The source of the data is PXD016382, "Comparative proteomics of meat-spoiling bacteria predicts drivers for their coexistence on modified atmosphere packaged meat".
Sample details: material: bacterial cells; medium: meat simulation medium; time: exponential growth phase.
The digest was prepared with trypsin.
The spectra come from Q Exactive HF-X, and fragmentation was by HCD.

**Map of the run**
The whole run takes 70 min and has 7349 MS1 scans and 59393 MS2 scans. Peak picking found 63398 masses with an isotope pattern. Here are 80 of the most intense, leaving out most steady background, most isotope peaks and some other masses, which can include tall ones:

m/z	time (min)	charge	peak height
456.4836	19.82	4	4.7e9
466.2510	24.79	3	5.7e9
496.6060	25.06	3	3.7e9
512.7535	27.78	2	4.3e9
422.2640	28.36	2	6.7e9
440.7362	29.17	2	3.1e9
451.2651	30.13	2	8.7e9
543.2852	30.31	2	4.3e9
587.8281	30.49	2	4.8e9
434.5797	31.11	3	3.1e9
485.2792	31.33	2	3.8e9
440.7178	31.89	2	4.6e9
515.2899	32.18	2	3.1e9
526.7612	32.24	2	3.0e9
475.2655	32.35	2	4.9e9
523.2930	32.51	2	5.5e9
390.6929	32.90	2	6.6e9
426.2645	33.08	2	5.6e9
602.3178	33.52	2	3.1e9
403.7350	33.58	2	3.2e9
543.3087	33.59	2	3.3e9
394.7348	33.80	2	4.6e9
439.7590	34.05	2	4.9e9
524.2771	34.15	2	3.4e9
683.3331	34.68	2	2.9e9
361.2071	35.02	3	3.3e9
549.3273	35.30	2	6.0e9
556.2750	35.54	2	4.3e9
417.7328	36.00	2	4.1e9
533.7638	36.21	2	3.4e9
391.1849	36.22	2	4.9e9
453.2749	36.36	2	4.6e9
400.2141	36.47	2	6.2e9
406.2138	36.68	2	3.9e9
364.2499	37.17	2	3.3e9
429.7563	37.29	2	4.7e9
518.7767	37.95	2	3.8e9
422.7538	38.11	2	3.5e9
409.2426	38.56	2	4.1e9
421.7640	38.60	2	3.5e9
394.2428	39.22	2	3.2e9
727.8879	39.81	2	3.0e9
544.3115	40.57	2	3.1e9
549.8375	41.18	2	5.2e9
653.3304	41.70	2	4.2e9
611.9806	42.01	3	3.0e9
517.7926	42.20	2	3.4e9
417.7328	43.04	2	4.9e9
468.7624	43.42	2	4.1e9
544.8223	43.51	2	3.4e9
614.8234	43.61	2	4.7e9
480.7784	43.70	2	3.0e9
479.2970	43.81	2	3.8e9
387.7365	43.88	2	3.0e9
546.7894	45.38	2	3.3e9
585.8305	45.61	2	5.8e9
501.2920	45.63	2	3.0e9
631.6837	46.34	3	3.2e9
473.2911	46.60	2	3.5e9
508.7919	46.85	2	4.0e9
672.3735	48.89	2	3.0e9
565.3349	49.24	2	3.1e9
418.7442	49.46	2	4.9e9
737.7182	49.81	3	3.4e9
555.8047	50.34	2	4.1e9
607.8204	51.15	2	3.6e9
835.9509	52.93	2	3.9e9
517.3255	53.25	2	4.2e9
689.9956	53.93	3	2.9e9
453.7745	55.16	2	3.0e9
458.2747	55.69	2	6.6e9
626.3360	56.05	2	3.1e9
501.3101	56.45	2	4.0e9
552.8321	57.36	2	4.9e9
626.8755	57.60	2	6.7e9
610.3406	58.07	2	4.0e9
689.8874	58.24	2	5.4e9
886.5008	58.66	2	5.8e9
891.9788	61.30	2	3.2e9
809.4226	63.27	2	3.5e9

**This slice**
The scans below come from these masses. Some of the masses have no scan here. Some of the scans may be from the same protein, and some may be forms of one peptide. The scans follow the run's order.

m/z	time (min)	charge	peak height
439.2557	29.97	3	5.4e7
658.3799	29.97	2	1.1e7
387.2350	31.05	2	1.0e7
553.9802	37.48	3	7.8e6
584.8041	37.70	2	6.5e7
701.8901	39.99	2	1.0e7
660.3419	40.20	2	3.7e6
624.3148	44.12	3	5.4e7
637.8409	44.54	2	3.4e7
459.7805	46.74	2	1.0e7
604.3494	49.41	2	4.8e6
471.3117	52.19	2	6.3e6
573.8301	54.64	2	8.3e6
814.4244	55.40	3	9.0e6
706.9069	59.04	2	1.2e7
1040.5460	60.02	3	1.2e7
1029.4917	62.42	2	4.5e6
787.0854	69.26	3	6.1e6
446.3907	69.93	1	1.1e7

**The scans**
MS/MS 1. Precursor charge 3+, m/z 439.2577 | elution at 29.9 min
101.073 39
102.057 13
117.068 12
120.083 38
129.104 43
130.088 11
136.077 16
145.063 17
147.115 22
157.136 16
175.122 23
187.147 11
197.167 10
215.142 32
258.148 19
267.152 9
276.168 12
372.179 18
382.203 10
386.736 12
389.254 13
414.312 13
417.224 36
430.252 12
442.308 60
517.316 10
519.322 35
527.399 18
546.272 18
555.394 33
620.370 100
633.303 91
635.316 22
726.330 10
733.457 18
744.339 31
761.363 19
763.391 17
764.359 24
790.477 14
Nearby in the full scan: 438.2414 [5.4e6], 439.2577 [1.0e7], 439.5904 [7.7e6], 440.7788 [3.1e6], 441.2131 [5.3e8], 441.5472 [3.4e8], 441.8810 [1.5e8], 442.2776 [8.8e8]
Interpretation: KVTLIQSENQR
Certainty: strong, 90%
Protein: DNA 3'-5' helicase (C122C_0276, A0A9Q3SV67)
Matched peaks:
- 101.073: immonium Q
- 102.057: immonium E
- 175.122: y1
- 372.179: y6-H2O(2+)
- 414.312: a4
- 417.224: y3
- 442.308: b4
- 527.399: a5
- 546.272: y4
- 555.394: b5
- 633.303: y5
- 744.339: y6-NH3
- 761.363: y6

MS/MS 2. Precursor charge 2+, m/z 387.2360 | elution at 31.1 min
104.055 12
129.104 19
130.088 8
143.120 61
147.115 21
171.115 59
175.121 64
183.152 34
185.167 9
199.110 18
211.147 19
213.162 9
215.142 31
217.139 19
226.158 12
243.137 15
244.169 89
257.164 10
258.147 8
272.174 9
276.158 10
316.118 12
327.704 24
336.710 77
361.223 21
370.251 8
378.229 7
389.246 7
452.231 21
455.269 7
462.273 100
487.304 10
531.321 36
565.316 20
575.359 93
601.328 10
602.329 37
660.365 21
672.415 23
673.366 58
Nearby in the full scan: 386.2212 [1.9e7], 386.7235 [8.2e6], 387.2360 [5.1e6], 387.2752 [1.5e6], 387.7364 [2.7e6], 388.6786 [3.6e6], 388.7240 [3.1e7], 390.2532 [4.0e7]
Interpretation: TPLTSVR
Certainty: very strong, 99%
Protein: histidine kinase (walK, A0A9Q3XUI6)
Matched peaks:
- 171.115: a2
- 175.121: y1
- 183.152: int PL-CO
- 199.110: b2
- 211.147: int PL
- 215.142: int LT
- 257.164: y2-NH3
- 327.704: y6-H2O(2+)
- 336.710: y6(2+)
- 361.223: y3
- 378.229: parent-H2O(2+)
- 462.273: y4
- 575.359: y5
- 672.415: y6

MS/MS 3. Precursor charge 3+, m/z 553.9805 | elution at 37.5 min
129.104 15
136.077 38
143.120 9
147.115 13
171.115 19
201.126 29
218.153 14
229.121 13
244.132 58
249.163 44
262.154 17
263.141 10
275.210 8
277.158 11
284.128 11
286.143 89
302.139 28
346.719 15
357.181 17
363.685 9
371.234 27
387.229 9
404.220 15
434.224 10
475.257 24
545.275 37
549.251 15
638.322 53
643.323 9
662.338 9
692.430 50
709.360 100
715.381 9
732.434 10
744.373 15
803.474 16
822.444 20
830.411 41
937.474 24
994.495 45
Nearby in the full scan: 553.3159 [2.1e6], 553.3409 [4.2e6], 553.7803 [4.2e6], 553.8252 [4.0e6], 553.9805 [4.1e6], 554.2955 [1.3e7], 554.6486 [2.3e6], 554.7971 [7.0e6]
Interpretation: TRADAQTLATALGDKK
Certainty: strong, 90%
Protein: DNA 3'-5' helicase (C122C_0276, A0A9Q3SV67)
Matched peaks:
- 129.104: y1-H2O
- 147.115: y1
- 275.210: y2
- 363.685: b7-H2O(2+)
- 643.323: b6
- 732.434: y7
- 744.373: b7
- 803.474: y8
Further peaks fit a co-eluting peptide: LGDIAYAGEAK, charge 2, m/z 554.30; its peaks: b2 171.115, y2 218.153, b3 286.143, y4 404.220, y5 475.257, y6 638.322, y7 709.360, y8 822.444, y9 937.474, y10 994.495

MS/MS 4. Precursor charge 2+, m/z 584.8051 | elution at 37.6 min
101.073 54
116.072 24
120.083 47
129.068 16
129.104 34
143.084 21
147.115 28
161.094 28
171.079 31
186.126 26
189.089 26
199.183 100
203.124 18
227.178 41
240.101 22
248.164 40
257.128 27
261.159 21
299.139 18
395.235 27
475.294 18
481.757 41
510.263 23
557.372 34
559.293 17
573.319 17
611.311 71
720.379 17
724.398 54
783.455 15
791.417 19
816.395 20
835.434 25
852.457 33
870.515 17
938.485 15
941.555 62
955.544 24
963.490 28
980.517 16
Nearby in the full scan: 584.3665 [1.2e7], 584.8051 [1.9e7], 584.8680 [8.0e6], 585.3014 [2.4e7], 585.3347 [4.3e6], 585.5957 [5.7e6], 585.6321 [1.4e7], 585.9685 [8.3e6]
Interpretation: STQQITDFTK
Certainty: very strong, 99%
Protein: DNA 3'-5' helicase (C122C_0276, A0A9Q3SV67)
Matched peaks:
- 101.073: immonium Q
- 120.083: immonium F
- 129.104: y1-H2O
- 147.115: y1
- 161.094: a2
- 171.079: b2-H2O
- 189.089: b2
- 248.164: y2
- 257.128: int QQ
- 299.139: b3-H2O
- 395.235: y3
- 481.757: y8-H2O(2+)
- 510.263: y4
- 611.311: y5
- 724.398: y6
- 835.434: y7-NH3
- 852.457: y7
- 963.490: y8-NH3
- 980.517: y8

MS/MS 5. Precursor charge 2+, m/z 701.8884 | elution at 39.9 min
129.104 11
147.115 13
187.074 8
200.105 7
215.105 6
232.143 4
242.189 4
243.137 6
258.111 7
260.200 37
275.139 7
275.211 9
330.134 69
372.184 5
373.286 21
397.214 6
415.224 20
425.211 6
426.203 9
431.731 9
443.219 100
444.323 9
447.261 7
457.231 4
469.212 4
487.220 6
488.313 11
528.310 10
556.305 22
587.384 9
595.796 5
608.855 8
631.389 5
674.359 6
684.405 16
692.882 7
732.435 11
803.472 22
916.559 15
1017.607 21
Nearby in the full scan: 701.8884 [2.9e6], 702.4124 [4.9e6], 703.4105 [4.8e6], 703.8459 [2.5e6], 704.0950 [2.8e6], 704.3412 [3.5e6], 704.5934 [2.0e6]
Relative to scan 3, the neutral mass is about 257.16 Da lighter. Shared peaks include scan 3's y1, y2, y7 and y8. Shifted by that mass: that scan's b7 to 487.220 (b5 here).
Interpretation: ADAQTLATALGDKK
Certainty: very strong, 99%
Protein: DNA 3'-5' helicase (C122C_0276, A0A9Q3SV67)
Matched peaks:
- 129.104: y1-H2O
- 147.115: y1
- 187.074: b2
- 258.111: b3
- 275.211: y2
- 447.261: y4
- 469.212: b5-H2O
- 487.220: b5
- 608.855: y12(2+)
- 631.389: y6
- 692.882: parent-H2O(2+)
- 732.435: y7
- 803.472: y8
- 916.559: y9
- 1017.607: y10

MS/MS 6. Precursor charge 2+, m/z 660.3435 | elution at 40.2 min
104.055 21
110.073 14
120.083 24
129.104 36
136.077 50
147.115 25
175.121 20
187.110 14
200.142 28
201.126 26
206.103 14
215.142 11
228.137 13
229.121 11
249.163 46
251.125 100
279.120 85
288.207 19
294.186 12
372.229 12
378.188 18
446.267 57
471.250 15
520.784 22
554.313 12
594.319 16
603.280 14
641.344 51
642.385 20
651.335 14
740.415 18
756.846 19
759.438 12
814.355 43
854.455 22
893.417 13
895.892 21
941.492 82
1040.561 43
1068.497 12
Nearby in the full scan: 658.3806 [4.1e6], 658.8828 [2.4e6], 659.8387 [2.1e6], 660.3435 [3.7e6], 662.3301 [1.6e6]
Interpretation: MFVSNVSHELR via the M+1 peak
Certainty: very strong, 99%
Protein: histidine kinase (walK, A0A9Q3XUI6)
Matched peaks:
- 104.055: immonium M
- 110.073: immonium H
- 120.083: immonium F
- 175.121: y1
- 187.110: int VS
- 251.125: a2
- 279.120: b2
- 288.207: y2
- 378.188: b3
- 471.250: y8(2+)
- 520.784: y9(2+)
- 554.313: y4
- 594.319: y10(2+)
- 641.344: y5
- 740.415: y6
- 854.455: y7
- 941.492: y8
- 1040.561: y9

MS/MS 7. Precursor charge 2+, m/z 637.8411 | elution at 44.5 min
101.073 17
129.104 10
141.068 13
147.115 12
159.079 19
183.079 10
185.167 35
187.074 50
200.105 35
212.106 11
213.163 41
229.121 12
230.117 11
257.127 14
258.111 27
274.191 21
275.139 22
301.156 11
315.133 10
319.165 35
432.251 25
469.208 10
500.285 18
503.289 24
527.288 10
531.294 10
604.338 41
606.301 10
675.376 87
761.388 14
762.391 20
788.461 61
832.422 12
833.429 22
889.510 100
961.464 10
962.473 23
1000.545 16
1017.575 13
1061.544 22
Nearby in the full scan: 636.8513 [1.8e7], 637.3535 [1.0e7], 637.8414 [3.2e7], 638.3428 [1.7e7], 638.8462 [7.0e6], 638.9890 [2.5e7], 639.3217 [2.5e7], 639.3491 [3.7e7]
Relative to scan 5, the neutral mass is about 128.09 Da lighter. The peaks in common include that scan's b2, b3 and y1. Moved by the same mass: that scan's y4 to 319.165 (y3 here), y6 to 503.289 (y5 here), y7 to 604.338 (y6 here), y8 to 675.376 (y7 here), y9 to 788.461 (y8 here).
Interpretation: ADAQTLATALGDK
Certainty: very strong, 99%
Protein: DNA 3'-5' helicase (C122C_0276, A0A9Q3SV67)
Matched peaks:
- 101.073: immonium Q
- 129.104: y1-H2O
- 147.115: y1
- 159.079: a2
- 187.074: b2
- 200.105: int AQ
- 230.117: a3
- 258.111: b3
- 301.156: y3-H2O
- 315.133: int DAQ
- 319.165: y3
- 432.251: y4
- 469.208: b5-H2O
- 500.285: y10-H2O(2+)
- 503.289: y5
- 604.338: y6
- 675.376: y7
- 788.461: y8
- 889.510: y9
- 1000.545: y10-NH3
- 1017.575: y10

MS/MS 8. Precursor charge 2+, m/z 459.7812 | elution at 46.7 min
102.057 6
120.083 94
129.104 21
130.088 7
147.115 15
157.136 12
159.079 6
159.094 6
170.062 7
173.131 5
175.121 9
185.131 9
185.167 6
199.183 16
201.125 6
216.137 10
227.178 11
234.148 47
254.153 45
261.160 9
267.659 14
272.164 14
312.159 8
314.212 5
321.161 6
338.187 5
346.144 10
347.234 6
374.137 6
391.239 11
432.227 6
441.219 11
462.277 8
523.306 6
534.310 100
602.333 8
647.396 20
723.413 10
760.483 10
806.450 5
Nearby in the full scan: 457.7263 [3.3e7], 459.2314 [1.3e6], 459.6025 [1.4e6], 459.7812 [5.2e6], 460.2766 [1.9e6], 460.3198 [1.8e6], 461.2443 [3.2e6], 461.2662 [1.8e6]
Interpretation: ASLLPVYR
Certainty: very strong, 99%
Protein: histidine kinase (walK, A0A9Q3XUI6)
Matched peaks:
- 159.079: b2
- 175.121: y1
- 254.153: b3-H2O
- 267.659: y4(2+)
- 272.164: b3
- 314.212: int SLL
- 321.161: y2-NH3
- 338.187: y2
- 534.310: y4
- 647.396: y5
- 760.483: y6

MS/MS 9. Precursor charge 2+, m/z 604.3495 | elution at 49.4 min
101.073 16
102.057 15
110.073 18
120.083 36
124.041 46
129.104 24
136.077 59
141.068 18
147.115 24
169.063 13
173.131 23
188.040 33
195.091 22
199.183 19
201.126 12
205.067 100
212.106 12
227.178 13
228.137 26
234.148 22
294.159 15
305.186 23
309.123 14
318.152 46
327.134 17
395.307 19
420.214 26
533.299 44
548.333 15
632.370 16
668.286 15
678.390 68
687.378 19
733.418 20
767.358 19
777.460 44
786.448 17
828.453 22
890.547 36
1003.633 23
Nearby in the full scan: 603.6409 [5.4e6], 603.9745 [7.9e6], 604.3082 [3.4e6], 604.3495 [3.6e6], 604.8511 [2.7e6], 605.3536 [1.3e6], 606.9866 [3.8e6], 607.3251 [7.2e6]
Interpretation: GM[+15.9949]IIVPSYLAK
Certainty: very strong, 99%
Protein: DNA 3'-5' helicase (C122C_0276, A0A9Q3SV67)
Matched peaks:
- 129.104: y1-H2O
- 136.077: immonium Y
- 141.068: b2-CH4SO
- 147.115: y1
- 201.126: y2-NH3
- 205.067: b2
- 318.152: b3
- 678.390: y6
- 777.460: y7
- 890.547: y8
- 1003.633: y9

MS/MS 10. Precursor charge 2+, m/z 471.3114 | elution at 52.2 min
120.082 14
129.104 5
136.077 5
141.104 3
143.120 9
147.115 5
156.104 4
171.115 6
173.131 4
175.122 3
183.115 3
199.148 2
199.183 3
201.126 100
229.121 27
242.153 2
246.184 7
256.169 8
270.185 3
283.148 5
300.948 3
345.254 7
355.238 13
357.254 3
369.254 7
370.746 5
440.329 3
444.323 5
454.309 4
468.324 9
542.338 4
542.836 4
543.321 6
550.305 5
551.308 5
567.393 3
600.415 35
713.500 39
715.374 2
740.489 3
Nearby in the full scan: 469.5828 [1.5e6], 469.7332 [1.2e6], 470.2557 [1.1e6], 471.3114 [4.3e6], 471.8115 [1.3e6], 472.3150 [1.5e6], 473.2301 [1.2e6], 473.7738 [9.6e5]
Interpretation: DIIGVVVVK
Certainty: very strong, 99%
Protein: histidine kinase (walK, A0A9Q3XUI6)
Matched peaks:
- 129.104: y1-H2O
- 143.120: int IG-CO
- 147.115: y1
- 171.115: int IG
- 199.148: int VV
- 201.126: a2
- 229.121: b2
- 246.184: y2
- 256.169: int GVV
- 270.185: int IGV
- 345.254: y3
- 355.238: int GVVV
- 357.254: y7(2+)
- 369.254: int IGVV
- 444.323: y4
- 600.415: y6
- 713.500: y7

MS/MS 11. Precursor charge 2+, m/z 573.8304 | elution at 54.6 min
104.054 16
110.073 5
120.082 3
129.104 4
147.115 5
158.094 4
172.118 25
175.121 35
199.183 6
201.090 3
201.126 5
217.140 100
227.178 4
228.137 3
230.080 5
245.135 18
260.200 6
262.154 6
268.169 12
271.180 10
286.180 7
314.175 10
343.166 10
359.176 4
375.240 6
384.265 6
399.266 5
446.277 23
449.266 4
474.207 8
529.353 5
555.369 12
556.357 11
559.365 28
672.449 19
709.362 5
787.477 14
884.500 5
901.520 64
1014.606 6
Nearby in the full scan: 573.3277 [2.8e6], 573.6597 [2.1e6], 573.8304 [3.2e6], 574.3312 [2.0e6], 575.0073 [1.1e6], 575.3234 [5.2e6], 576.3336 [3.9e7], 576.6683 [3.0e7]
Interpretation: MINDLLALSR via the M+1 peak
Certainty: very strong, 99%
Protein: histidine kinase (walK, A0A9Q3XUI6)
Matched peaks:
- 104.054: immonium M
- 158.094: y1-NH3
- 175.121: y1
- 199.183: int LL-CO
- 201.126: int LS
- 217.140: a2
- 227.178: int LL
- 228.137: int IN
- 230.080: int ND
- 245.135: b2
- 262.154: y2
- 271.180: y5-H2O(2+)
- 343.166: int IND
- 359.176: b3
- 375.240: y3
- 446.277: y4
- 474.207: b4
- 559.365: y5
- 672.449: y6
- 787.477: y7
- 884.500: b8
- 901.520: y8
- 1014.606: y9

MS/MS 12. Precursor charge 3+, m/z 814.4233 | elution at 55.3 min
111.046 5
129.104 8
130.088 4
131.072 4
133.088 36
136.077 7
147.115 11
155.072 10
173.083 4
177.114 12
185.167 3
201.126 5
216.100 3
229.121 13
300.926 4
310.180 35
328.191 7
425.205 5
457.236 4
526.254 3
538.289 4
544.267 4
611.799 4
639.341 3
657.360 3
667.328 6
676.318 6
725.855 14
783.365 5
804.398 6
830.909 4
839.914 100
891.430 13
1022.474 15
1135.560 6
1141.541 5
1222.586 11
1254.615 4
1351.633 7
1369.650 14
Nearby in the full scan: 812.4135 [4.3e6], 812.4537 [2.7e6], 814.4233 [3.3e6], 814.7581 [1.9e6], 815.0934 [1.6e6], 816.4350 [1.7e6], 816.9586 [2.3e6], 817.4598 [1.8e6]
Interpretation: unidentified

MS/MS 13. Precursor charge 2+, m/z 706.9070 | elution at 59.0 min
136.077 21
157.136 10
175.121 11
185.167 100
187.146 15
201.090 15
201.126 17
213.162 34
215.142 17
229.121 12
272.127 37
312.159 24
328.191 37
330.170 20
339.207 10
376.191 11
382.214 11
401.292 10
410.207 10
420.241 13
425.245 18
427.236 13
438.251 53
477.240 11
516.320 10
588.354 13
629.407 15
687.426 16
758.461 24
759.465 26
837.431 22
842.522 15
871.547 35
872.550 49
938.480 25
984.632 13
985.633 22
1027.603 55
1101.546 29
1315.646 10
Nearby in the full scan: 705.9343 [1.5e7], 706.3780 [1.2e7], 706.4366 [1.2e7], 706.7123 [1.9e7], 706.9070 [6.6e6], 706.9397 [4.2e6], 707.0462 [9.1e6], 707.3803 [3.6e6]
Interpretation: EAAIGQNVIDLLR via the M+1 peak
Certainty: very strong, 99%
Protein: histidine kinase (walK, A0A9Q3XUI6)
Matched peaks:
- 175.121: y1
- 201.090: b2
- 272.127: b3
- 401.292: y3
- 516.320: y4
- 629.407: y5
- 842.522: y7
- 1027.603: y9

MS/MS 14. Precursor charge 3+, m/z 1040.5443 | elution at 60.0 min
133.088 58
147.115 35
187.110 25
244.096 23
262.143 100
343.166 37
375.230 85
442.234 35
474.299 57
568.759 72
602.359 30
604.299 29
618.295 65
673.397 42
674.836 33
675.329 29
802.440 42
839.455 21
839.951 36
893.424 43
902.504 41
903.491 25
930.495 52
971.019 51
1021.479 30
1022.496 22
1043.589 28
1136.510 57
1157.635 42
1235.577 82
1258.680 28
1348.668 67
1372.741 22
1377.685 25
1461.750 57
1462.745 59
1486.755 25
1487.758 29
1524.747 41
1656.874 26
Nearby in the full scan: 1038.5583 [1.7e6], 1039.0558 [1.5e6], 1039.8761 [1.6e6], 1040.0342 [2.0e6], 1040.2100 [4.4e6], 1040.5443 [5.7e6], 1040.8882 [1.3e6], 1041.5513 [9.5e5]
Interpretation: DVDAGNHAIQDVLIGLNNTNLQEAQVIDK via the M+2 peak
Certainty: strong, 90%
Next best: DVDAGNHAIQDVLIGLN[+0.9840]NTNLQEAQVIDK via the M+1 peak (very weak, 5%)
Protein: histidine kinase (walK, A0A9Q3XUI6)
Matched peaks under the best match:
- 147.115: y1
- 187.110: a2
- 244.096: int QD
- 262.143: y2
- 343.166: int QDV
- 375.230: y3
- 442.234: int LQEA
- 474.299: y4
- 568.759: b11(2+)
- 602.359: y5
- 618.295: b12(2+)
- 673.397: y6
- 674.836: b13(2+)
- 802.440: y7
- 893.424: b9
- 930.495: y8
- 1021.479: b10
- 1043.589: y9
- 1136.510: b11
- 1157.635: y10
- 1235.577: b12
- 1258.680: y11
- 1348.668: b13
- 1461.750: b14
- 1462.745: b14 iso1
- 1486.755: y13
- 1487.758: y13 iso1
- 1656.874: y15

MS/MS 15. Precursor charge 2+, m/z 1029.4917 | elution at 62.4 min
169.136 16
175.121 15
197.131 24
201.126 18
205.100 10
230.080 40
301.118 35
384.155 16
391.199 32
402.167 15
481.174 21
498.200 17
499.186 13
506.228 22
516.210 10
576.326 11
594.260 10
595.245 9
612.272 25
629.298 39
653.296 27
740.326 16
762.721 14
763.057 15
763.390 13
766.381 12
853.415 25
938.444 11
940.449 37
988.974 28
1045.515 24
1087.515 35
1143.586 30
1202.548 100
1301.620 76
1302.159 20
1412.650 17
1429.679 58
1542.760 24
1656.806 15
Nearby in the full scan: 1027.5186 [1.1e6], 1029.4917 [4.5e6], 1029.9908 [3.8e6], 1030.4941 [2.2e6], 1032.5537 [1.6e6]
Interpretation: DNATNLQVDFSSLFDSER
Certainty: very strong, 99%
Protein: DNA 3'-5' helicase (C122C_0276, A0A9Q3SV67)
Matched peaks:
- 175.121: y1
- 201.126: int SL
- 230.080: b2
- 301.118: b3
- 384.155: b4-H2O
- 391.199: y3
- 402.167: b4
- 498.200: b5-H2O
- 499.186: b5-NH3
- 506.228: y4
- 516.210: b5
- 612.272: b6-NH3
- 629.298: b6
- 653.296: y5
- 740.326: b7-NH3
- 766.381: y6
- 853.415: y7
- 940.449: y8
- 1087.515: y9
- 1202.548: y10
- 1301.620: y11
- 1412.650: y12-NH3
- 1429.679: y12
- 1542.760: y13
- 1656.806: y14

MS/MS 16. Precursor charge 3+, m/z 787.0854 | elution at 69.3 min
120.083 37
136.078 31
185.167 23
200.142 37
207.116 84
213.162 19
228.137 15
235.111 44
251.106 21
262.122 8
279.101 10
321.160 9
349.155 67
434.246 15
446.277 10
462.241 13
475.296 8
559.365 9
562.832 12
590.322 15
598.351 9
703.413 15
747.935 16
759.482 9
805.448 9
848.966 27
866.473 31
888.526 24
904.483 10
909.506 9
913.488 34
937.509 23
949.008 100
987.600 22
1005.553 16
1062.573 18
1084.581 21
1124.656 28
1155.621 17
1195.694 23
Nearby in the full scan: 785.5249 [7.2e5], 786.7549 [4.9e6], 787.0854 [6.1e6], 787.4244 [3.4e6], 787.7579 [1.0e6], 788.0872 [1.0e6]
Interpretation: SFNIAESDWLAHVETVIASLR via the M+1 peak
Certainty: very strong, 99%
Protein: DNA 3'-5' helicase (C122C_0276, A0A9Q3SV67)
Matched peaks:
- 120.083: immonium F
- 185.167: int VI-CO
- 200.142: int NI-CO
- 207.116: a2
- 213.162: int VI
- 228.137: int NI
- 235.111: b2
- 262.122: int FN
- 321.160: a3
- 349.155: b3
- 434.246: a4
- 446.277: y4
- 462.241: b4
- 559.365: y5
- 562.832: y10(2+)
- 598.351: y11(2+)
- 747.935: y13(2+)
- 759.482: y7
- 805.448: y14(2+)
- 848.966: y15(2+)
- 888.526: y8
- 904.483: y16-H2O(2+)
- 913.488: y16(2+)
- 949.008: y17(2+)
- 987.600: y9
- 1005.553: y18(2+)
- 1062.573: y19(2+)
- 1124.656: y10
- 1195.694: y11

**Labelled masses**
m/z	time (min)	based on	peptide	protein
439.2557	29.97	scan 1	KVTLIQSENQR	DNA 3'-5' helicase (A0A9Q3SV67)
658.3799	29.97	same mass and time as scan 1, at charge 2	KVTLIQSENQR	DNA 3'-5' helicase (A0A9Q3SV67)
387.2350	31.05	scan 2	TPLTSVR	walK
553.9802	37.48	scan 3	TRADAQTLATALGDKK	DNA 3'-5' helicase (A0A9Q3SV67)
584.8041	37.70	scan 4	STQQITDFTK	DNA 3'-5' helicase (A0A9Q3SV67)
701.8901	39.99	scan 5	ADAQTLATALGDKK	DNA 3'-5' helicase (A0A9Q3SV67)
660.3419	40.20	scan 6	MFVSNVSHELR via the M+1 peak	walK
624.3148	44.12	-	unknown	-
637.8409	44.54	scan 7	ADAQTLATALGDK	DNA 3'-5' helicase (A0A9Q3SV67)
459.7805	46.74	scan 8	ASLLPVYR	walK
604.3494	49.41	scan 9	GM[+15.9949]IIVPSYLAK	DNA 3'-5' helicase (A0A9Q3SV67)
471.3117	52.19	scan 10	DIIGVVVVK	walK
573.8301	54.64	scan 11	MINDLLALSR via the M+1 peak	walK
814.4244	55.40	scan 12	unknown	-
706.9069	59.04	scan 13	EAAIGQNVIDLLR via the M+1 peak	walK
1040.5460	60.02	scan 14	DVDAGNHAIQDVLIGLNNTNLQEAQVIDK via the M+2 peak	walK
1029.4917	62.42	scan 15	DNATNLQVDFSSLFDSER	DNA 3'-5' helicase (A0A9Q3SV67)
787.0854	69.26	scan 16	SFNIAESDWLAHVETVIASLR via the M+1 peak	DNA 3'-5' helicase (A0A9Q3SV67)
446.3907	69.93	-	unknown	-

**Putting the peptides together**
- Scans 1, 3, 4, 5, 7, 9, 15 and 16: 8 peptides of DNA 3'-5' helicase (C122C_0276, A0A9Q3SV67). These scans cover residues 506-526, 596-613, 625-634, 688-713 and 717-727 of its 789 residues.
- Scans 2, 6, 8, 10, 11, 13 and 14: 7 peptides of histidine kinase (walK, A0A9Q3XUI6). These scans cover residues 68-96, 160-176, 302-314, 380-397 and 431-440 of its 623 residues.